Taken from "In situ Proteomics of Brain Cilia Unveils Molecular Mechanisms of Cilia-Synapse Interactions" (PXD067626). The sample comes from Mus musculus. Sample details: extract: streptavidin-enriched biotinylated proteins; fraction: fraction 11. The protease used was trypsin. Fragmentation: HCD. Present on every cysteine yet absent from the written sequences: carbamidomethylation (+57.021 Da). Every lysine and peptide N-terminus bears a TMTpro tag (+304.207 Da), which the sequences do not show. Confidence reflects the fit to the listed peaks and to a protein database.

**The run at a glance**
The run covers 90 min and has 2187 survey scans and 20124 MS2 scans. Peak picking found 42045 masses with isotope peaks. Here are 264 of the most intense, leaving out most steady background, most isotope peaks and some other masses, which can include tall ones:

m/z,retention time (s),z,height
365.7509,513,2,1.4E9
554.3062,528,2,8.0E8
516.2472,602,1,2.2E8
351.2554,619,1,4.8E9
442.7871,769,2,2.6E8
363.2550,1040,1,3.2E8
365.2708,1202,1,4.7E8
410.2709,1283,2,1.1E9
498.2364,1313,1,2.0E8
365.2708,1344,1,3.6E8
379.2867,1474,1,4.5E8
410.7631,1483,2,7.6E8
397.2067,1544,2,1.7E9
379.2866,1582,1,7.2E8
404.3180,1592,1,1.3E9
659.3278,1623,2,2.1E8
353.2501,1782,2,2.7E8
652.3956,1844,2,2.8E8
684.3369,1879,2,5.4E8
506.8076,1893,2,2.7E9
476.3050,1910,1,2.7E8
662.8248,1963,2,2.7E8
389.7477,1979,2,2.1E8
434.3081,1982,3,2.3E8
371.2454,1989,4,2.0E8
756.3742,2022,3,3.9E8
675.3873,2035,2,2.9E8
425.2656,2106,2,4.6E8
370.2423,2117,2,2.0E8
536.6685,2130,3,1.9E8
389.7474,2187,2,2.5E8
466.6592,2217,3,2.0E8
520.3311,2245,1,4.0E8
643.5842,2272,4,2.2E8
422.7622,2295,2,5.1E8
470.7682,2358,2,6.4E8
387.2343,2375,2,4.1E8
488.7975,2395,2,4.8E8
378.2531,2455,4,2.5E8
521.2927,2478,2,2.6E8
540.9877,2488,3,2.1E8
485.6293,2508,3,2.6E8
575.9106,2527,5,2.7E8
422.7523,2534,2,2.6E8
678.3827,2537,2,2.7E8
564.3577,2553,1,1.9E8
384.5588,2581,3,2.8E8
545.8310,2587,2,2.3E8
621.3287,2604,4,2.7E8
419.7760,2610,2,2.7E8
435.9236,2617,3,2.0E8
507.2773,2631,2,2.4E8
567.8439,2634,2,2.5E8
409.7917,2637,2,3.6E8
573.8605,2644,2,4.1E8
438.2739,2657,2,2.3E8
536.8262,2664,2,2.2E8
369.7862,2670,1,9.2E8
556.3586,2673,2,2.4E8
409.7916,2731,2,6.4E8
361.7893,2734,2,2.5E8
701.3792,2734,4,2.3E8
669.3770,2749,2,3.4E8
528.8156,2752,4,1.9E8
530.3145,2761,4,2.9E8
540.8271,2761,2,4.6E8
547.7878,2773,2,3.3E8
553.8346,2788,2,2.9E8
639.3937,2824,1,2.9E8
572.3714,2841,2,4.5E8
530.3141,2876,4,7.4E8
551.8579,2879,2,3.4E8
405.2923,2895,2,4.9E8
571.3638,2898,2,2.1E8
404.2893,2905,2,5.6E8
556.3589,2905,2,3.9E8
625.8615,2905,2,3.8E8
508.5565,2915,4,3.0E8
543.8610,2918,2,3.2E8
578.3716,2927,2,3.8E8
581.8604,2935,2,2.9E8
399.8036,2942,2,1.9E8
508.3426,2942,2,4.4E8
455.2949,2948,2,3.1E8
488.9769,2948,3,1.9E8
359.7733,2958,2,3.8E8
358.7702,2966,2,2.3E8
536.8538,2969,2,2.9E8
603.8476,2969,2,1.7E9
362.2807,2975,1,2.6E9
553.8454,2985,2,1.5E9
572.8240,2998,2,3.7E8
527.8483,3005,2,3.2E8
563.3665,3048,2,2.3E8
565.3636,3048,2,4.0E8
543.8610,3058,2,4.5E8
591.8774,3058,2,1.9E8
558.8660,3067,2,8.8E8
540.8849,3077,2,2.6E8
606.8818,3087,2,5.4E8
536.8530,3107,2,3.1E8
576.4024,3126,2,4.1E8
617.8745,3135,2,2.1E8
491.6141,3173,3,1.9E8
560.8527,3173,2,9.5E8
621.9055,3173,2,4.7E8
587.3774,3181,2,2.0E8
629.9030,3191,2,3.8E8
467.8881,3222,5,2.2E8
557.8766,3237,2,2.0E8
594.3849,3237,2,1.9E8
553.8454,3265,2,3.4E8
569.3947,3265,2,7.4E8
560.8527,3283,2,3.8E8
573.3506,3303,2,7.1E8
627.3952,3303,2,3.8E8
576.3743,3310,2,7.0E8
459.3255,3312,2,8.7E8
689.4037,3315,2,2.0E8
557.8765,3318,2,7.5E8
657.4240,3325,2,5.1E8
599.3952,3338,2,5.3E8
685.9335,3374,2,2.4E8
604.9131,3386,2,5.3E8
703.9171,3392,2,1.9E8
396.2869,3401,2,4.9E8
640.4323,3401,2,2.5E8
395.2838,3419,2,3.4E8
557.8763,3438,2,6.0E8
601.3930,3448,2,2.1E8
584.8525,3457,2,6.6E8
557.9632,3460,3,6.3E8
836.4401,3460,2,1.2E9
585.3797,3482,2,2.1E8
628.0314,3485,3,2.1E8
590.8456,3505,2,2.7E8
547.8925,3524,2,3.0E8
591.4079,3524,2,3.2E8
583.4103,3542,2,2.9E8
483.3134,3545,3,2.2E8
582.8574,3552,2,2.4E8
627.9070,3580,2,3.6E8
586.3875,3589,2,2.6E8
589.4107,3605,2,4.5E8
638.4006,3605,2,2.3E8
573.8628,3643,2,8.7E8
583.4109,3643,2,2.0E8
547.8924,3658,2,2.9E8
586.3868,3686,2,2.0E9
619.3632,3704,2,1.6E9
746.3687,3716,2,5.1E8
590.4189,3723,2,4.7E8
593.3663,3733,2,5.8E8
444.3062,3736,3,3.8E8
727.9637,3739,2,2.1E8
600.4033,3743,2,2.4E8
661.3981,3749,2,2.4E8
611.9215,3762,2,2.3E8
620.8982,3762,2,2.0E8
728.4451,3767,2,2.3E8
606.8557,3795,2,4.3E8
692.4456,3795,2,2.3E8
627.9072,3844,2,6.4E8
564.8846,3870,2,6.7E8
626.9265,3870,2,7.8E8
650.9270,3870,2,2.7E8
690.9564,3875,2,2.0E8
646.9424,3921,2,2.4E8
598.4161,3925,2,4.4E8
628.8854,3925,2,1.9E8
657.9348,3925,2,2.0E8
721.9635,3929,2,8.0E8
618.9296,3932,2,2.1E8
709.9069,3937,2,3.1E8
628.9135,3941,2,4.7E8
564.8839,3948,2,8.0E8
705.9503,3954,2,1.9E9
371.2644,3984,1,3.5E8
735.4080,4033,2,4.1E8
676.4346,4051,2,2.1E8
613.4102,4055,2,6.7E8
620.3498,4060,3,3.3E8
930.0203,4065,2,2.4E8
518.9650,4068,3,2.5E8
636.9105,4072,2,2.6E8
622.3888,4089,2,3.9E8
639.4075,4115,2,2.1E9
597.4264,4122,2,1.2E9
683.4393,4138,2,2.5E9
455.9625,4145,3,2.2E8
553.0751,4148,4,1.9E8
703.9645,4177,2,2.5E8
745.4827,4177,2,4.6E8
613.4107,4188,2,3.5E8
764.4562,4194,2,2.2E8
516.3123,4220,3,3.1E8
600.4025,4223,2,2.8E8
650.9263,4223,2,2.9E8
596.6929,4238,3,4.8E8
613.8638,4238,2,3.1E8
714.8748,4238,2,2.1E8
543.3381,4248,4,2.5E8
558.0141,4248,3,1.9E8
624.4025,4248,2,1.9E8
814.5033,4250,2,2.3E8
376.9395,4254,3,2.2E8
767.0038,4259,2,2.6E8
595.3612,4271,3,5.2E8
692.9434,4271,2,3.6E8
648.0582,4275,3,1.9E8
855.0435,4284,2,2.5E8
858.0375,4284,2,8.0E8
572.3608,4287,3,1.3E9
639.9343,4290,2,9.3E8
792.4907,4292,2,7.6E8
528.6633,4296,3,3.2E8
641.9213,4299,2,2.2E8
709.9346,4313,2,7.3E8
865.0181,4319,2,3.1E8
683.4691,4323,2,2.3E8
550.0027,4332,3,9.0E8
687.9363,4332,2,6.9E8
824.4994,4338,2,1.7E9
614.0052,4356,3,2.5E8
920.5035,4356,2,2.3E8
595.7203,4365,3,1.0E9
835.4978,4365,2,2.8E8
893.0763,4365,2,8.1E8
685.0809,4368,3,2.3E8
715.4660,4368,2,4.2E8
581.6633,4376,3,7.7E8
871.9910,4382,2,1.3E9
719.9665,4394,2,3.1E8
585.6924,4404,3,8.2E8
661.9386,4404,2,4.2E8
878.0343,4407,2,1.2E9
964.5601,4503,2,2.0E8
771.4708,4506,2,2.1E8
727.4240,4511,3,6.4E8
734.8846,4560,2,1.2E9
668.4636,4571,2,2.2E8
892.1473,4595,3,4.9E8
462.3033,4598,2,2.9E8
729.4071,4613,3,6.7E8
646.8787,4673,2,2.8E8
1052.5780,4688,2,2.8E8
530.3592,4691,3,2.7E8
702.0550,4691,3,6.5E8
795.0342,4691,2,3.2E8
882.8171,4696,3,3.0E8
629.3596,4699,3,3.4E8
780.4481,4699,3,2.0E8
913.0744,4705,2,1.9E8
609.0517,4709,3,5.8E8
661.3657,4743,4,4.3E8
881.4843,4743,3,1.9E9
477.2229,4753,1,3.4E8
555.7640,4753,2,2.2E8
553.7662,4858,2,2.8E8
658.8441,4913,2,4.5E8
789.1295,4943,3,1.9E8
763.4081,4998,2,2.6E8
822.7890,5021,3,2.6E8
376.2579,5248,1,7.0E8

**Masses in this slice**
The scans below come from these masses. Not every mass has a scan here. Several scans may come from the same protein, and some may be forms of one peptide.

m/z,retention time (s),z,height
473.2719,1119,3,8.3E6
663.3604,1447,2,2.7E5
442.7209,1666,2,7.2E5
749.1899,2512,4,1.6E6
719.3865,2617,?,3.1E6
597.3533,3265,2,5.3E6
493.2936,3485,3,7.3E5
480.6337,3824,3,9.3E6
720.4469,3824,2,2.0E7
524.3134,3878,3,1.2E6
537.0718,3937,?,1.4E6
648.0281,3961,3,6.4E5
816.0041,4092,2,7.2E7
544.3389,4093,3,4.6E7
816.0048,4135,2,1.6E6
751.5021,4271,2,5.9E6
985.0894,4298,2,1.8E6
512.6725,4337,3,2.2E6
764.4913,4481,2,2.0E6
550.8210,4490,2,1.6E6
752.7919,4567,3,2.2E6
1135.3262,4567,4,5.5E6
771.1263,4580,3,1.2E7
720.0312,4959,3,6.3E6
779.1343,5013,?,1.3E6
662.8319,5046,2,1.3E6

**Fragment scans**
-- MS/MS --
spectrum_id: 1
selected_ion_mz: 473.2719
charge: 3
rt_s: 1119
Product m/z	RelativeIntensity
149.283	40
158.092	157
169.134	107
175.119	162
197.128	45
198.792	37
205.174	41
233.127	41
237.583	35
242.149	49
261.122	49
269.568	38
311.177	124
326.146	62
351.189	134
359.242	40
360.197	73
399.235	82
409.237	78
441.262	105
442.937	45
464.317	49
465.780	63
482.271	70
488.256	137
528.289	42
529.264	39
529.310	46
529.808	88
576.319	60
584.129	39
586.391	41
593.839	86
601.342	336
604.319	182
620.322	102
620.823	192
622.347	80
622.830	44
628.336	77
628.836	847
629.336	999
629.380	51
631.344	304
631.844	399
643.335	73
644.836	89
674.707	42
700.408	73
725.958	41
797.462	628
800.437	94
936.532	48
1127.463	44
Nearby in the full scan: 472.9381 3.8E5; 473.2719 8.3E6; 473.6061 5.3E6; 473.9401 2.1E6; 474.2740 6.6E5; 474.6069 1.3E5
What it could be: {"CRPVLQQGR": 0.99}
Fragment ions:
797.462  y(7)
601.342  y(5)
604.319  b(2)-NH3
175.119  y(1)
158.092  y(1)-NH3
488.256  y(4)
351.189  b(3)-NH3++
311.177  b(2)++
800.437  b(4)-NH3
529.808  b(6)++
593.839  b(7)++
399.235  y(7)++
622.347  b(8)++
409.237  b(4)++
360.197  y(3)
700.408  y(6)
465.780  b(5)++
936.532  y(8)-NH3

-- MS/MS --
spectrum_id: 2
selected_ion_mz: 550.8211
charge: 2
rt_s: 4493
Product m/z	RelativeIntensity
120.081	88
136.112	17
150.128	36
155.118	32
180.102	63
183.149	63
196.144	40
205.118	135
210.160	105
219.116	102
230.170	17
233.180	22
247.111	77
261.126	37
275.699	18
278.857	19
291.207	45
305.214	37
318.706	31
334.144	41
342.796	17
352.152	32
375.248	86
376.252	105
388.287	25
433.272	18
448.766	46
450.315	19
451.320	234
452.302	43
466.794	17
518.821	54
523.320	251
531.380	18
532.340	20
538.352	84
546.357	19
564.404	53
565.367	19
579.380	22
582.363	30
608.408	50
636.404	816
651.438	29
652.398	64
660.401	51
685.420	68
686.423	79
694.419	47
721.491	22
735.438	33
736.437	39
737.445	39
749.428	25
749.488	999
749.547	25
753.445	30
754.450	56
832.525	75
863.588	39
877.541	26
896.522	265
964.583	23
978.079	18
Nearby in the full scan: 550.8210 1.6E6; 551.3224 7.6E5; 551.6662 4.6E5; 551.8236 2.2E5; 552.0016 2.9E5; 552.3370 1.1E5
What it could be: {"AFLLM(ox)VS": 0.98}
Fragment ions:
749.488  b(4)
636.404  b(3)
896.522  b(5)
523.320  b(2)
205.118  y(2)
376.252  b(1)
219.116  internal M(ox)V-CO
120.081  imm(F)
247.111  internal M(ox)V
832.525  b(5)-CH4SO
518.821  precursor-CH4SO++
608.408  a(3)
334.144  y(3)-H2O
261.126  internal LM(ox)
305.214  intact tag
352.152  y(3)
721.491  a(4)

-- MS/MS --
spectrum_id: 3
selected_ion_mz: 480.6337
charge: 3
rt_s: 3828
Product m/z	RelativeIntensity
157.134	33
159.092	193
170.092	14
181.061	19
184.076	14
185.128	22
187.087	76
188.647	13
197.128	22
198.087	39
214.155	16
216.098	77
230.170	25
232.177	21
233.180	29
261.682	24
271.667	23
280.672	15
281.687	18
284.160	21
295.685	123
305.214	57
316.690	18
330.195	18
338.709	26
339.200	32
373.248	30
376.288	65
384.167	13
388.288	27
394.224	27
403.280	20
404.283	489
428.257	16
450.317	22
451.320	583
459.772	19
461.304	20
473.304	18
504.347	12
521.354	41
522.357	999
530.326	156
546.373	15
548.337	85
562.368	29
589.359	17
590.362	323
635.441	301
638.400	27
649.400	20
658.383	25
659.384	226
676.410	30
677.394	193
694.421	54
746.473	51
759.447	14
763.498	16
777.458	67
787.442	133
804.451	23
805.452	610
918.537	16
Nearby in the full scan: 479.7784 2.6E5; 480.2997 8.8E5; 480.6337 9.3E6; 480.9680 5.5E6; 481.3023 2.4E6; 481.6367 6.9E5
What it could be: {"VWSQLAK": 0.99}
Fragment ions:
522.357  y(2)
805.452  b(4)
451.320  y(1)
404.283  b(1)
590.362  b(2)
635.441  y(3)
659.384  b(3)-H2O
159.092  imm(W)
677.394  b(3)
787.442  b(4)-H2O
216.098  internal SQ
777.458  a(4)
376.288  a(1)
305.214  intact tag
746.473  y(4)-NH3
198.087  internal SQ-H2O
157.134  internal LA-CO
562.368  a(2)
261.682  y(2)++
185.128  internal LA
649.400  a(3)
918.537  b(5)
763.498  y(4)
504.347  y(2)-H2O

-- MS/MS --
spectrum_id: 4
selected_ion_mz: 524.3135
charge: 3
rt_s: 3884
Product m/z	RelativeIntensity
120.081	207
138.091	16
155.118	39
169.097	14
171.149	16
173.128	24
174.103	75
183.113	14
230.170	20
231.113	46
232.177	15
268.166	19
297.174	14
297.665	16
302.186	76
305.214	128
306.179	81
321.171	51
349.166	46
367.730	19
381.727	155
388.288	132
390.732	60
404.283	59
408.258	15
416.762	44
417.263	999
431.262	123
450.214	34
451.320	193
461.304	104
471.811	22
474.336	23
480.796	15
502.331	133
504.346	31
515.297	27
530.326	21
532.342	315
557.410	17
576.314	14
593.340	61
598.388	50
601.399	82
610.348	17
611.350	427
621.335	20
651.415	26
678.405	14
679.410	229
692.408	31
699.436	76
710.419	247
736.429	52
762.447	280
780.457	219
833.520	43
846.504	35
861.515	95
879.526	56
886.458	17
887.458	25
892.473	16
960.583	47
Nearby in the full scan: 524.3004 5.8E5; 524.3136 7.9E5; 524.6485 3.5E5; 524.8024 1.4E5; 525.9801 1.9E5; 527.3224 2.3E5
What it could be: unknown

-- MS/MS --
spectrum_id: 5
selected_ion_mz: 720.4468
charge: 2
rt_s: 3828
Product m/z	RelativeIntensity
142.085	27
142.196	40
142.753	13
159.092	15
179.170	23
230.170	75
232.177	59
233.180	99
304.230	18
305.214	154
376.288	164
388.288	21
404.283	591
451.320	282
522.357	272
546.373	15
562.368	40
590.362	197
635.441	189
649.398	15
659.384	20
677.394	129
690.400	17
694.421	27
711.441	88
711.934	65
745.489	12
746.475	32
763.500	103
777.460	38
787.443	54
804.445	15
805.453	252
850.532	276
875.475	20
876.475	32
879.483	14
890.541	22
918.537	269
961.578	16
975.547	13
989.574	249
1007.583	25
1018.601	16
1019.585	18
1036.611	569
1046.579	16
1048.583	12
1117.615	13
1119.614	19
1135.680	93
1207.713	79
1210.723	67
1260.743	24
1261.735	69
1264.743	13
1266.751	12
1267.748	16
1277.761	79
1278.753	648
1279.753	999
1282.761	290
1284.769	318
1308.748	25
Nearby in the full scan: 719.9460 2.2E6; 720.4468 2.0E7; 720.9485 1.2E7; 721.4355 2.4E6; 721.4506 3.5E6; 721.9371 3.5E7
Same neutral mass as scan 3, at another charge and at about the same time. Shared peaks include that scan's b(2), b(3), b(4), b(5), y(1), y(2), y(3) and y(4).
What it could be: {"VWSQLAK": 0.99}
Fragment ions:
404.283  b(1)
1036.611  y(6)
451.320  y(1)
850.532  y(5)
522.357  y(2)
918.537  b(5)
805.453  b(4)
989.574  b(6)
590.362  b(2)
635.441  y(3)
376.288  a(1)
305.214  intact tag
677.394  b(3)
763.500  y(4)
711.441  precursor-H2O++
711.934  precursor-NH3++
787.443  b(4)-H2O
562.368  a(2)
777.460  a(4)
746.475  y(4)-NH3
890.541  a(5)
659.384  b(3)-H2O
1019.585  y(6)-NH3
961.578  a(6)
1018.601  y(6)-H2O
649.398  a(3)
159.092  imm(W)
745.489  y(4)-H2O

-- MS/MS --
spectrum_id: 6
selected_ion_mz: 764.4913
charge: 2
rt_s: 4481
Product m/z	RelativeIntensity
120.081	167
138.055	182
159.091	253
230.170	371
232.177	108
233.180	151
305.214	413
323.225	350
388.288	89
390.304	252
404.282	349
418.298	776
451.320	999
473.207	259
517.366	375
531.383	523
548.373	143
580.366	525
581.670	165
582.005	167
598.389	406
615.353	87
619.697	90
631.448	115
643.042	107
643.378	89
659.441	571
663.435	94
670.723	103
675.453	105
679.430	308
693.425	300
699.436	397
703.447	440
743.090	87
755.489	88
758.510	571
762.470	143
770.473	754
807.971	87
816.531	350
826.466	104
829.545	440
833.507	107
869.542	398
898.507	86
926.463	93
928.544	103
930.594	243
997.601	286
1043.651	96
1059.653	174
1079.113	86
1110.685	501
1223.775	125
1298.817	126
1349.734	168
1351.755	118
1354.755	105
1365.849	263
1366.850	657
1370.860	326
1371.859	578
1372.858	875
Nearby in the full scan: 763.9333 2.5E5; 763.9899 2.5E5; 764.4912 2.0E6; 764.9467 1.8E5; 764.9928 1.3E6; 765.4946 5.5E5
What it could be: {"LLQVATFK": 0.99}
Fragment ions:
451.320  y(1)
418.298  b(1)
770.473  y(4)
758.510  b(4)
659.441  b(3)
531.383  b(2)
1110.685  y(7)
829.545  b(5)
305.214  intact tag
598.389  y(2)
869.542  y(5)
699.436  y(3)
997.601  y(6)
390.304  a(1)
930.594  b(6)
1059.653  b(7)-H2O
120.081  imm(F)
631.448  a(3)
755.489  precursor-H2O++

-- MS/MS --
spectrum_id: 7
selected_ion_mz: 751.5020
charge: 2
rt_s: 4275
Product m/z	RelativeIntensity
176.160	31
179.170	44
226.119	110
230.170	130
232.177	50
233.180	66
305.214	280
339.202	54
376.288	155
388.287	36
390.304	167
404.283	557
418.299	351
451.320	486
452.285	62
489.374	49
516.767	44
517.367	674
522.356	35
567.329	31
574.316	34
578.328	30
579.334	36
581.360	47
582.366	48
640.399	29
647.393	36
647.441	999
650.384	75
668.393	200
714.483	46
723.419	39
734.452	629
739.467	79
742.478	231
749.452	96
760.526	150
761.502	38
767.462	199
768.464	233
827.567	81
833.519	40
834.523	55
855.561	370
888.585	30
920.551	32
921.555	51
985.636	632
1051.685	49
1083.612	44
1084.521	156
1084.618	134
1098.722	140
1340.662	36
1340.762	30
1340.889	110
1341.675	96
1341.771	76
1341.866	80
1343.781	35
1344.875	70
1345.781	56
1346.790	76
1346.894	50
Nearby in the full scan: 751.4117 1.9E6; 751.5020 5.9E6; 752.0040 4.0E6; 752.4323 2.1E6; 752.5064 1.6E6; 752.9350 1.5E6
What it could be: {"VLPQIPVK": 0.99}
Fragment ions:
647.441  y(3)
517.367  b(2)
985.636  y(6)
404.283  b(1)
451.320  y(1)
855.561  b(5)
305.214  intact tag
742.478  b(4)
376.288  a(1)
760.526  y(4)
1098.722  y(7)
226.119  internal PQ
827.567  a(5)
452.285  internal LPQI
339.202  internal LPQ
1051.685  b(7)
489.374  a(2)
714.483  a(4)
888.585  y(5)

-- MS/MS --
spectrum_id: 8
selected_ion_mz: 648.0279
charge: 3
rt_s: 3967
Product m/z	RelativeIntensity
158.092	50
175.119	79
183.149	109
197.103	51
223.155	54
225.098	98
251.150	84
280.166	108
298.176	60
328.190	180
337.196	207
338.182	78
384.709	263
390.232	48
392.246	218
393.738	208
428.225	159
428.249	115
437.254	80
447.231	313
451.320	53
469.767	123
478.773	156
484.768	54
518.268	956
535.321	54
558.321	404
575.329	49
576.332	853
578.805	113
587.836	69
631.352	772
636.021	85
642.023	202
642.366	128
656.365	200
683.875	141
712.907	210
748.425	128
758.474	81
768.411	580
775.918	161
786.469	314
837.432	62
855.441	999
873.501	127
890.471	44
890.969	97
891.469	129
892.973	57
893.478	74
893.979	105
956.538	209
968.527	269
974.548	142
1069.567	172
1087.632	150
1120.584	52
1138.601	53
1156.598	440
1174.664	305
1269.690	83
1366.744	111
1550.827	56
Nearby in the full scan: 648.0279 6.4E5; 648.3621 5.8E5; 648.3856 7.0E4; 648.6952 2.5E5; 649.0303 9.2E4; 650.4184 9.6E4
What it could be: {"SPSPISTLSHLAGSAGR": 0.99}
Fragment ions:
855.441  y(9)
518.268  y(6)
576.332  b(3)
631.352  y(7)
768.411  y(8)
1156.598  y(12)
558.321  b(3)-H2O
786.469  b(5)
447.231  y(5)
1174.664  b(9)
968.527  y(10)
384.709  y(8)++
392.246  b(1)
712.907  b(11)++
956.538  b(7)-H2O
642.023  precursor-H2O+++
656.365  b(10)++
1069.567  y(11)
775.918  y(16)++
428.225  y(9)++
1087.632  b(8)
974.548  b(7)
683.875  y(14)++
748.425  b(12)++
873.501  b(6)
578.805  y(12)++
1366.744  y(14)
280.166  internal SPI-H2O
225.098  internal SH
251.150  internal HL
1269.690  y(13)
758.474  a(5)
175.119  y(1)
338.182  internal LSH
837.432  y(9)-H2O
298.176  internal SPI
1550.827  y(16)
223.155  internal HL-CO
484.768  y(10)++
1138.601  y(12)-H2O
197.103  internal SH-CO
158.092  y(1)-NH3

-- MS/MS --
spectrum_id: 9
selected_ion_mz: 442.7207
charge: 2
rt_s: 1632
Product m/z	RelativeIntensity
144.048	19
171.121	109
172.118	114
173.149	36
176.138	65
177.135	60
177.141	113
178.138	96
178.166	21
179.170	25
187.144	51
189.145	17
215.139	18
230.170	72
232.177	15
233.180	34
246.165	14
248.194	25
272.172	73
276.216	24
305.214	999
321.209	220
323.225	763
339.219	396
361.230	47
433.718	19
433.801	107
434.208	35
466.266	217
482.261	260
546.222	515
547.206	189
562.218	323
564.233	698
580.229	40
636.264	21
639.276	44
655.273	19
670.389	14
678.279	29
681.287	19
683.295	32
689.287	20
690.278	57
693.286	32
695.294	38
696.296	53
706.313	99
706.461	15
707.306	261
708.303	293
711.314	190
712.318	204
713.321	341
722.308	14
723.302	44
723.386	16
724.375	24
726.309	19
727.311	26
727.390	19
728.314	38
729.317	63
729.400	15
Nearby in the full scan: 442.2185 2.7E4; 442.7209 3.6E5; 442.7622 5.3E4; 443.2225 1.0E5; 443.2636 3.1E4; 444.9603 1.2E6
What it could be: unassigned

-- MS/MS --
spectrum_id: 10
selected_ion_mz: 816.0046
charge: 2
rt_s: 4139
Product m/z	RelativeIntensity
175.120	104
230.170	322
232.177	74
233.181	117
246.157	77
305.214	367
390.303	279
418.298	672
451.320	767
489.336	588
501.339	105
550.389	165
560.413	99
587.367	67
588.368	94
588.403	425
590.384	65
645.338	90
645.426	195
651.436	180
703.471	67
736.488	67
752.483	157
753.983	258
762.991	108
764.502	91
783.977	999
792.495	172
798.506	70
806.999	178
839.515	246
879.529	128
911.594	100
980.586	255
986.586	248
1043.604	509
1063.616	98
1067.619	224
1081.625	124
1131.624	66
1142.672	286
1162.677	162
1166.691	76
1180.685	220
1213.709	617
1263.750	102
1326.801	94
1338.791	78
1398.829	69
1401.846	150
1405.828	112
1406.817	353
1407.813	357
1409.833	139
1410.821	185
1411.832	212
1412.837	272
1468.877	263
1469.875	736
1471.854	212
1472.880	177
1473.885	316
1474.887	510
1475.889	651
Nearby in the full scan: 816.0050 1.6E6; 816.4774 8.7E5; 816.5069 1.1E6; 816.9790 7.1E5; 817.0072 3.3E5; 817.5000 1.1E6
What it could be: {"LAVGFSTTVK": 0.99}
Fragment ions:
451.320  y(1)
418.298  b(1)
1213.709  y(9)
489.336  b(2)
1043.604  y(7)
588.403  b(3)
305.214  intact tag
1142.672  y(8)
390.303  a(1)
986.586  y(6)
839.515  y(5)
1180.685  b(9)
645.426  b(4)
651.436  y(3)
806.999  precursor-H2O++
792.495  b(5)
550.389  y(2)
1162.677  b(9)-H2O
752.483  y(4)
879.529  b(6)
1081.625  b(8)
560.413  a(3)
1063.616  b(8)-H2O
764.502  a(5)

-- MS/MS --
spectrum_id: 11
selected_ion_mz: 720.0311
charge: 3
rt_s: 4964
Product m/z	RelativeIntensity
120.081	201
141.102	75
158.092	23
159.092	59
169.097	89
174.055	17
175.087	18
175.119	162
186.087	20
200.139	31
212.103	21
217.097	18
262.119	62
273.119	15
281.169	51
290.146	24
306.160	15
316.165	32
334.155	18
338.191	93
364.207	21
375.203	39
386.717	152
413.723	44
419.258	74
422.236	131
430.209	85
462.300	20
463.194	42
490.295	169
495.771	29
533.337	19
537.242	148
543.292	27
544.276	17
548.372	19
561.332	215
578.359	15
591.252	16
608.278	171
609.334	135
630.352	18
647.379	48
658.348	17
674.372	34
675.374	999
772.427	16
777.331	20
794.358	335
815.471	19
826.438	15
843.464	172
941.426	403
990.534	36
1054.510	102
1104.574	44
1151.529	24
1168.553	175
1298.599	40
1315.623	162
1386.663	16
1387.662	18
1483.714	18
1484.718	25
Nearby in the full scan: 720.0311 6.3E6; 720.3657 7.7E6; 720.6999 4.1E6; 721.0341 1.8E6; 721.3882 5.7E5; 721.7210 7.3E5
What it could be: {"DTGPPAFYRSNSDNRR via the M+1 peak": 0.55, "DTGPPAFYRSNSDN(deam)RR": 0.10}
Fragment ions, assuming the first:
675.374  b(4)
120.081  imm(F)
843.464  b(6)
175.119  y(1)
647.379  a(4)
990.534  b(7)
158.092  y(1)-NH3
815.471  a(6)
772.427  b(5)

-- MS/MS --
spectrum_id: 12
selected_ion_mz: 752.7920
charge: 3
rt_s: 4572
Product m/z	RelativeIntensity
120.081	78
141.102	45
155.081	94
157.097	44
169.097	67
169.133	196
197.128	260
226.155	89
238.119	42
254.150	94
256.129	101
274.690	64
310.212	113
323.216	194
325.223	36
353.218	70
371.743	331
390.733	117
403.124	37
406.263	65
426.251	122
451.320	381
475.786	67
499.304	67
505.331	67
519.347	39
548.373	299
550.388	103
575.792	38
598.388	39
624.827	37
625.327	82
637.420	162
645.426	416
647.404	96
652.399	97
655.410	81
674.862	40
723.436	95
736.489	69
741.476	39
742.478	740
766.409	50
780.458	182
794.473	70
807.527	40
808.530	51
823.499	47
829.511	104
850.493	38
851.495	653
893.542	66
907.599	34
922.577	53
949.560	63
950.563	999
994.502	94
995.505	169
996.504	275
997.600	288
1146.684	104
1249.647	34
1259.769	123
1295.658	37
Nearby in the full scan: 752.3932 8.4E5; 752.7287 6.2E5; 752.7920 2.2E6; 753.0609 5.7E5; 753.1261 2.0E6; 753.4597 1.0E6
What it could be: {"TVFAGAVPVLPASPPPK": 0.99}
Fragment ions:
950.563  b(7)
742.478  y(4)
851.495  b(6)
645.426  y(3)
451.320  y(1)
371.743  y(4)++
548.373  y(2)
997.600  y(7)
197.128  internal VP
169.133  internal VP-CO
323.216  y(3)++
780.458  b(5)
1259.769  b(10)
310.212  internal PVL
829.511  y(5)
1146.684  b(9)
256.129  internal PAS
652.399  b(3)
723.436  b(4)
120.081  imm(F)
794.473  y(14)-NH3++
169.097  internal PA
499.304  y(7)++
505.331  b(2)
406.263  b(1)
274.690  y(2)++
823.499  a(6)
141.102  internal PA-CO
238.119  internal PAS-H2O

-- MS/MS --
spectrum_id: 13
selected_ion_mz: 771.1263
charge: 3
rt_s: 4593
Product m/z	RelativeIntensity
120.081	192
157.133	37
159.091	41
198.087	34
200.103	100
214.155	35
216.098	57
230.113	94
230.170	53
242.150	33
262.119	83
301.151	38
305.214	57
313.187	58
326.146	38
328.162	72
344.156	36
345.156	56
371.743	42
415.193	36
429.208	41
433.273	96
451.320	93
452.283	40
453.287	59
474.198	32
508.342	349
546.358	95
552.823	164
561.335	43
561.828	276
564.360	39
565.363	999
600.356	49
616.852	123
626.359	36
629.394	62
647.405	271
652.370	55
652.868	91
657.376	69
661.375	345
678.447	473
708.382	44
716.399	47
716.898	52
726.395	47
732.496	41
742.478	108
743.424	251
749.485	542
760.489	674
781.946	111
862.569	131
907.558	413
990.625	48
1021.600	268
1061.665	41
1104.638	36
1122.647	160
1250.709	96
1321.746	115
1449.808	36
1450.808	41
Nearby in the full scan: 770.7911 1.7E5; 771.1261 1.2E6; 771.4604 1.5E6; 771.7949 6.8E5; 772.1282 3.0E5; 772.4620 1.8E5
What it could be: {"QLTIFNTQAQIAIGGK": 0.99}
Fragment ions:
565.363  y(3)
760.489  b(4)
749.485  y(5)
678.447  y(4)
907.558  b(5)
508.342  y(2)
647.405  b(3)
1021.600  b(6)
120.081  imm(F)
1122.647  b(7)
862.569  y(6)
1321.746  b(9)
742.478  b(4)-H2O
200.103  internal QA
433.273  b(1)
1250.709  b(8)
546.358  b(2)
230.113  internal TQ
451.320  y(1)
262.119  internal FN
328.162  internal QAQ
629.394  b(3)-H2O
313.187  internal AQI
305.214  intact tag
216.098  internal NT
990.625  y(7)
1450.808  b(10) iso1
732.496  a(4)
1061.665  y(8)
429.208  internal TQAQ
301.151  internal TQA
326.146  internal NTQ-H2O
415.193  internal NTQA
1104.638  b(7)-H2O
344.156  internal NTQ
1449.808  b(10)
214.155  internal QI-CO
198.087  internal NT-H2O
242.150  internal QI

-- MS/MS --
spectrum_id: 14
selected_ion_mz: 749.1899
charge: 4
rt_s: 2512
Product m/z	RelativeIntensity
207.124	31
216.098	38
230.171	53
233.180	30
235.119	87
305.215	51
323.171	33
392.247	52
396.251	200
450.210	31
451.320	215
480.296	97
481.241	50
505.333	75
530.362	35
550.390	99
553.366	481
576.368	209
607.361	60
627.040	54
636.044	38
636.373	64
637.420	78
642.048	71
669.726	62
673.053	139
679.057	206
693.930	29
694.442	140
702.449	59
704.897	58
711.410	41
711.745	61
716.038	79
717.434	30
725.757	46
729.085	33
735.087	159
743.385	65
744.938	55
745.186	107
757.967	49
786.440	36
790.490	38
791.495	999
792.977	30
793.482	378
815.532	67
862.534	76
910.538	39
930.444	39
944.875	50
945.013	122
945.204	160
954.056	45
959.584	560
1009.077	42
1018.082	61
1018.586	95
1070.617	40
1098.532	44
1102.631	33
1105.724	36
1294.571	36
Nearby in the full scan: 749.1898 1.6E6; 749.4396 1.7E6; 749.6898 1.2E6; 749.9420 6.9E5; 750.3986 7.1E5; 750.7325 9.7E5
What it could be: {"SLAPKPPSQAPHSQPAPGSVK": 0.99}
Fragment ions:
791.495  y(5)
959.584  y(7)
553.366  b(5)++
793.482  b(10)++
451.320  y(1)
576.368  b(3)
679.057  b(14)+++
396.251  y(5)++
735.087  b(16)+++
694.442  y(4)
945.013  y(16)++
745.186  precursor-NH3++++ iso1
550.390  y(2)
480.296  y(7)++
1018.586  b(14)++ iso1
235.119  internal PH
637.420  y(3)
862.534  y(6)
505.333  b(2)
636.373  b(13)+++
1018.082  b(14)++
711.745  b(15)+++ iso1
607.361  b(12)+++
704.897  y(11)++
744.938  precursor-NH3++++
392.247  b(1)
305.215  intact tag
481.241  internal PPSQA
757.967  b(9)++
954.056  b(13)++
1009.077  b(14)-H2O++
711.410  b(15)+++
1070.617  y(8)-NH3
910.538  b(12)++
216.098  internal SQ
786.440  b(18)+++
1105.724  b(5)
530.362  internal PK
323.171  internal PAPG
450.210  internal PHSQ
207.124  internal PH-CO
693.930  b(8)++

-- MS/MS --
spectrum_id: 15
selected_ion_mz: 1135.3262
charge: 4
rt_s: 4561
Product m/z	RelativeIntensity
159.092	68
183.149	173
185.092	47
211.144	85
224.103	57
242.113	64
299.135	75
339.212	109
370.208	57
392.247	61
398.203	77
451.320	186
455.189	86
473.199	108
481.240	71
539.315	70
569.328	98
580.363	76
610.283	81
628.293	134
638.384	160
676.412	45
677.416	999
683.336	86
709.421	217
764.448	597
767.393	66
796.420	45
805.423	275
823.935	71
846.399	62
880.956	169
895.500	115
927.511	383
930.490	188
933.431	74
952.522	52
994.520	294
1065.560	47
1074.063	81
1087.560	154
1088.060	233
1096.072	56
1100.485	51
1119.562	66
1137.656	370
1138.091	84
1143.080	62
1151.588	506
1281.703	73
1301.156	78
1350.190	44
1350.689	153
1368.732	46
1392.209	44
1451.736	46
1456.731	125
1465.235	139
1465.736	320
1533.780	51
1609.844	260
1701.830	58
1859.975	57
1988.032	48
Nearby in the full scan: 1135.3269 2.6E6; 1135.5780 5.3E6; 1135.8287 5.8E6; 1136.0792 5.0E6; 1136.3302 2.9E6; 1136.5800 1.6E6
What it could be: no reliable match

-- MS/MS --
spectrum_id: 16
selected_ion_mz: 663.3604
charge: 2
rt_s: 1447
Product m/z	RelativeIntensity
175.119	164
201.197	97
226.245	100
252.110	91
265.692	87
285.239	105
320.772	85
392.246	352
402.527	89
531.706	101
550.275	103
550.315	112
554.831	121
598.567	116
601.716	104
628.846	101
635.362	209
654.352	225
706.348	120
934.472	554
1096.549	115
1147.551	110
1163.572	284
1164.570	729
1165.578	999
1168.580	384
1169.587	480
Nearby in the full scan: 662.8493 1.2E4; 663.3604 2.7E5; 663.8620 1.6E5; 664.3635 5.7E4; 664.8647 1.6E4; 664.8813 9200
What it could be: none found

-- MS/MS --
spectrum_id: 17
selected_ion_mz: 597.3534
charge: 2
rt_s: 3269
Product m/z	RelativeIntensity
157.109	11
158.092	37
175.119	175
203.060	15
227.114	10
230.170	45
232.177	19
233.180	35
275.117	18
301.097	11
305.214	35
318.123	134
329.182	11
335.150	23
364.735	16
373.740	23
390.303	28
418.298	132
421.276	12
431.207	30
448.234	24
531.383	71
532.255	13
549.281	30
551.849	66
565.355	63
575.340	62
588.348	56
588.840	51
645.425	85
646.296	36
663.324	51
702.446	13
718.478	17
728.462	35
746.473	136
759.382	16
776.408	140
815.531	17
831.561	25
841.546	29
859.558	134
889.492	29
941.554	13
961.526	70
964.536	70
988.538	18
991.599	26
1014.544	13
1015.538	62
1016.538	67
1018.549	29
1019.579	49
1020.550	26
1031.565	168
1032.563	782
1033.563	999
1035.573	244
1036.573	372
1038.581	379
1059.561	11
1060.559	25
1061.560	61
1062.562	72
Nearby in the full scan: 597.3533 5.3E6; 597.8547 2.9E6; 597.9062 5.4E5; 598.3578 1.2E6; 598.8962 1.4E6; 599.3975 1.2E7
What it could be: {"LLNTLCR": 0.50, "ILNTLCR": 0.50}
Fragment ions, assuming the first:
175.119  y(1)
776.408  y(6)
746.473  b(4)
318.123  y(2)-NH3
859.558  b(5)
418.298  b(1)
645.425  b(3)
531.383  b(2)
588.348  precursor-H2O++
588.840  precursor-NH3++
663.324  y(5)
1019.579  b(6)
158.092  y(1)-NH3
646.296  y(5)-NH3
728.462  b(4)-H2O
305.214  intact tag
431.207  y(3)-NH3
549.281  y(4)
841.546  b(5)-H2O
390.303  a(1)
991.599  a(6)
831.561  a(5)
448.234  y(3)
335.150  y(2)
718.478  a(4)
759.382  y(6)-NH3
532.255  y(4)-NH3
157.109  y(1)-H2O
329.182  internal LNT

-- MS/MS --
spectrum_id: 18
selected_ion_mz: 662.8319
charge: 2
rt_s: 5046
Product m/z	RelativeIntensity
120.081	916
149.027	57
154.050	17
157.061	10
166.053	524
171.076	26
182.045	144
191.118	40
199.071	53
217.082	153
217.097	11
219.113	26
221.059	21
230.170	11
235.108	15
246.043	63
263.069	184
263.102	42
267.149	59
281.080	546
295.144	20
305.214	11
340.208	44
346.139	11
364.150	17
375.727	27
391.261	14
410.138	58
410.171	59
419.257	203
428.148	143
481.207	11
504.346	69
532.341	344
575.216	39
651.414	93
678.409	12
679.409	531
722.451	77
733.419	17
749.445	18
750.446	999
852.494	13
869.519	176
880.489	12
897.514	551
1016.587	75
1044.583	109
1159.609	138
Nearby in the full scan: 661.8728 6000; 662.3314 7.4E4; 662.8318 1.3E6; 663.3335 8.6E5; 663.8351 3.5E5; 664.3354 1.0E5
What it could be: {"NLFAFFDM(ox)": 0.99}
Fragment ions:
750.446  b(4)
120.081  imm(F)
897.514  b(5)
281.080  y(2)
679.409  b(3)
166.053  y(1)
532.341  b(2)
419.257  b(1)
263.069  y(2)-H2O
869.519  a(5)
217.082  y(2)-CH4SO
428.148  y(3)
1159.609  b(7)
1044.583  b(6)
651.414  a(3)
722.451  a(4)
1016.587  a(6)
504.346  a(2)
267.149  internal FF-CO
410.171  internal FFD
410.138  y(3)-H2O
263.102  internal FD
191.118  internal FA-CO
575.216  y(4)
219.113  internal FA
295.144  internal FF
364.150  y(3)-CH4SO
733.419  b(4)-NH3
235.108  internal FD-CO
391.261  a(1)
880.489  b(5)-NH3
481.207  internal AFFD
305.214  intact tag

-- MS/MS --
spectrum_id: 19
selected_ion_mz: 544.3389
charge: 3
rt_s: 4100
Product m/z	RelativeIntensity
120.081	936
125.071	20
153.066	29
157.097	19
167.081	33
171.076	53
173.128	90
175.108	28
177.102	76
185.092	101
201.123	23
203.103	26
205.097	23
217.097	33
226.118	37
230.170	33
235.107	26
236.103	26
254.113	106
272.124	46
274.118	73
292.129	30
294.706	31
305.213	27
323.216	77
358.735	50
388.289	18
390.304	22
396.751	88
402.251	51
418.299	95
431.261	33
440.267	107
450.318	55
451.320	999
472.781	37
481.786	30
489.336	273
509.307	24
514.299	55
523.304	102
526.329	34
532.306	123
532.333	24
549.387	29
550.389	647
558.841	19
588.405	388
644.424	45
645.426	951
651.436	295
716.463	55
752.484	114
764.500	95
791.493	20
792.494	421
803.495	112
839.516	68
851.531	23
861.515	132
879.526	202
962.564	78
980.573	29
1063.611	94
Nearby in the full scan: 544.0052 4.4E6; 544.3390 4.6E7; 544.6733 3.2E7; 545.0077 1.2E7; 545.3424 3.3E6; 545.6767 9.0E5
Same neutral mass as scan 10, in a different charge state. The peaks in common include that scan's b(4), b(5), b(6), y(1), y(2), y(3), y(4) and y(5).
What it could be: {"LAVGFSTTVK": 0.99}
Fragment ions:
451.320  y(1)
645.426  b(4)
120.081  imm(F)
550.389  y(2)
792.494  b(5)
588.405  b(3)
651.436  y(3)
489.336  b(2)
879.526  b(6)
861.515  b(6)-H2O
752.484  y(4)
185.092  internal TT-H2O
418.299  b(1)
764.500  a(5)
1063.611  b(8)-H2O
173.128  internal TV-CO
962.564  b(7)-H2O
177.102  internal GF-CO
274.118  internal GFS-H2O
839.516  y(5)
217.097  internal FS-H2O
292.129  internal GFS
980.573  b(7)
175.108  internal TT-CO
305.213  intact tag
235.107  internal FS
203.103  internal TT
201.123  internal TV
205.097  internal GF
851.531  a(6)
390.304  a(1)
157.097  internal VG

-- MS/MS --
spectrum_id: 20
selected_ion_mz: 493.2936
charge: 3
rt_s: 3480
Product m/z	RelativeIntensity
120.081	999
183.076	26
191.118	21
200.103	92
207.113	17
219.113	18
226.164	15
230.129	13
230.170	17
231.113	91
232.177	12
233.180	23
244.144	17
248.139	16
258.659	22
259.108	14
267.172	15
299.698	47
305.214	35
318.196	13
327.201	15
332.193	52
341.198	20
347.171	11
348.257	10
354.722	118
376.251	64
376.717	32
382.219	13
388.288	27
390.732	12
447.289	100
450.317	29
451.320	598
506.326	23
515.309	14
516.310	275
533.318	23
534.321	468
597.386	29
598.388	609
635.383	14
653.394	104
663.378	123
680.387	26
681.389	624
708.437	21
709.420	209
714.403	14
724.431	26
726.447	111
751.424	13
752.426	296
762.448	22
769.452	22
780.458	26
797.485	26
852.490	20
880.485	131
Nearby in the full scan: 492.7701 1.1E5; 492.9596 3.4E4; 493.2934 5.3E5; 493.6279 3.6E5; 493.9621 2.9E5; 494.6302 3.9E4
What it could be: {"AASFAQFK": 0.99}
Fragment ions:
120.081  imm(F)
681.389  b(4)
598.388  y(2)
451.320  y(1)
534.321  b(3)
752.426  b(5)
516.310  b(3)-H2O
709.420  y(3)-NH3
880.485  b(6)
663.378  b(4)-H2O
726.447  y(3)
653.394  a(4)
447.289  b(2)
200.103  internal AQ
376.251  b(1)
299.698  y(2)++
305.214  intact tag
797.485  y(4)
724.431  a(5)
780.458  y(4)-NH3
506.326  a(3)
191.118  internal FA-CO
708.437  y(3)-H2O
852.490  a(6)
219.113  internal FA
226.164  y(1)++
390.732  y(4)-NH3++
347.171  internal FAQ
348.257  a(1)

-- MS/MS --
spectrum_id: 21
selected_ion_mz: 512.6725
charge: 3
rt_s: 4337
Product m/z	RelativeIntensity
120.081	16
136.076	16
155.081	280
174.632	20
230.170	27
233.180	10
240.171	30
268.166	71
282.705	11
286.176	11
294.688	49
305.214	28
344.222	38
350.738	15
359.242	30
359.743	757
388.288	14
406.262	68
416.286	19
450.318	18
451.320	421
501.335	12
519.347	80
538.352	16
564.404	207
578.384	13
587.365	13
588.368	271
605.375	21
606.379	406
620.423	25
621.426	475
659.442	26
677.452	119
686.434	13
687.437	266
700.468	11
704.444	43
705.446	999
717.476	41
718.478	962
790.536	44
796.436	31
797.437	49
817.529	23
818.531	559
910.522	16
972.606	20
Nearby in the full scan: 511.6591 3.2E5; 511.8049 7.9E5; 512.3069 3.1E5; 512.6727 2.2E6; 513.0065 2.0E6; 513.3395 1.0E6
What it could be: {"TISVIPGLK": 0.99}
Fragment ions:
705.446  b(4)
718.478  y(4)
359.743  y(4)++
818.531  b(5)
621.426  y(3)
451.320  y(1)
606.379  b(3)
155.081  internal PG
588.368  b(3)-H2O
687.437  b(4)-H2O
564.404  y(2)
677.452  a(4)
519.347  b(2)
268.166  internal IPG
406.262  b(1)
790.536  a(5)
305.214  intact tag
972.606  b(7)
416.286  y(5)++
578.384  a(3)
501.335  b(2)-H2O
700.468  y(4)-H2O
282.705  y(2)++

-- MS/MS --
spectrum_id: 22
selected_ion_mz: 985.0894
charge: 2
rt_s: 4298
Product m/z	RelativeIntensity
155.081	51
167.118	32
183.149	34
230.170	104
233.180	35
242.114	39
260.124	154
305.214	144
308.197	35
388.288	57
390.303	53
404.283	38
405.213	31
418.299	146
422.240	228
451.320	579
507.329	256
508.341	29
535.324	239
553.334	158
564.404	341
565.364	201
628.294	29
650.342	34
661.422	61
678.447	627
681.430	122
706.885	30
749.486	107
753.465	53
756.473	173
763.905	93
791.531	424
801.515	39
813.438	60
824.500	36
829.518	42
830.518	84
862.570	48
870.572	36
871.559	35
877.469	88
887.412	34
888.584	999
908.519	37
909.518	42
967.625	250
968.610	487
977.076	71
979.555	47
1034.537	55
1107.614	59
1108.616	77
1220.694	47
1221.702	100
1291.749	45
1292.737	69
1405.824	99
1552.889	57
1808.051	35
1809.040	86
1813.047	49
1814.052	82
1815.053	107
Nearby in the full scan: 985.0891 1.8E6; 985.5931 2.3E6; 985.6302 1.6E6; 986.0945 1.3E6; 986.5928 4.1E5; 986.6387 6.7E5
Relative to scan 13, this peptide measures about 342.19 Da lighter. Recurring here: scan 13's y(1), y(2), y(4), y(5) and y(6). Moved by the same mass: scan 13's b(4) to 418.299 (b(1) here), b(5) to 565.364 (b(2) here), b(8) to 908.519 (b(5) here), b(9) to 979.555 (b(6) here), b(10) to 1107.614 (b(7) here).
What it could be: {"IFNTQAQIAIGGK": 0.99}
Fragment ions:
678.447  y(4)
451.320  y(1)
565.364  b(2)
418.299  b(1)
305.214  intact tag
749.486  y(5)
1108.616  b(7) iso1
661.422  y(4)-NH3
1107.614  b(7)
390.303  a(1)
862.570  y(6)
1220.694  b(8)
979.555  b(6)
909.518  b(5) iso1
908.519  b(5)
508.341  y(2)

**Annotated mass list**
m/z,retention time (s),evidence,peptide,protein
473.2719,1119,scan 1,CRPVLQQGR,Cltc
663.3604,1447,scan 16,unassigned,-
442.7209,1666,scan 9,unassigned,-
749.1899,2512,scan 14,SLAPKPPSQAPHSQPAPGSVK,Plcb1
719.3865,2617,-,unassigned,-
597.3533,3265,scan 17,LLNTLCR (I or L uncertain),Birc6 (or a close relative)
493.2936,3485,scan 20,AASFAQFK,Cltc
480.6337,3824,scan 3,VWSQLAK,Cltc
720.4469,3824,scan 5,VWSQLAK,Cltc
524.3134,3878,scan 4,unassigned,-
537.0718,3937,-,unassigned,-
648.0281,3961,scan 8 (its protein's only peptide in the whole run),SPSPISTLSHLAGSAGR,Grm5 (rests on one peptide)
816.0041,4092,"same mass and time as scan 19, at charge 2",LAVGFSTTVK,Nrxn3
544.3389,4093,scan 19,LAVGFSTTVK,Nrxn3
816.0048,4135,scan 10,LAVGFSTTVK,Nrxn3
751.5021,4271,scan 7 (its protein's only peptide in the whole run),VLPQIPVK,Amdhd2 (rests on one peptide)
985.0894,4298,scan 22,IFNTQAQIAIGGK,Nrxn3
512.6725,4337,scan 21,TISVIPGLK,Scn3a (or a close relative)
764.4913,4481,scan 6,LLQVATFK,Scn3a (or a close relative)
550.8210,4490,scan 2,AFLLM(ox)VS,Cap2
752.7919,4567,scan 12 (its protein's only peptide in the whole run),TVFAGAVPVLPASPPPK,Eps15l1 (rests on one peptide)
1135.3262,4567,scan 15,unassigned,-
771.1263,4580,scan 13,QLTIFNTQAQIAIGGK,Nrxn3
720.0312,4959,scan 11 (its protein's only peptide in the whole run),DTGPPAFYRSNSDNRR via the M+1 peak (uncertain),"Esr1, if the peptide is right (rests on one peptide)"
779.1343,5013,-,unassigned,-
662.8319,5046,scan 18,NLFAFFDM(ox),Got2

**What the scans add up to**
- Scans 1, 3, 5 and 20: 3 peptides of Clathrin heavy chain 1 (Cltc, Q68FD5). These scans cover residues 198-205, 436-444 and 1107-1113 of its 1675 residues.
- Scans 6 and 21: 2 peptides of Sodium channel protein type 3 subunit alpha (Scn3a, A2ASI5). These scans cover residues 226-234 and 1362-1369 of its 1947 residues. Each could also come from a close relative.
- Scans 10, 13, 19 and 22: 3 peptides of Neurexin-3 (Nrxn3, Q6P9K9). These scans cover residues 1118-1127 and 1238-1253 of its 1571 residues.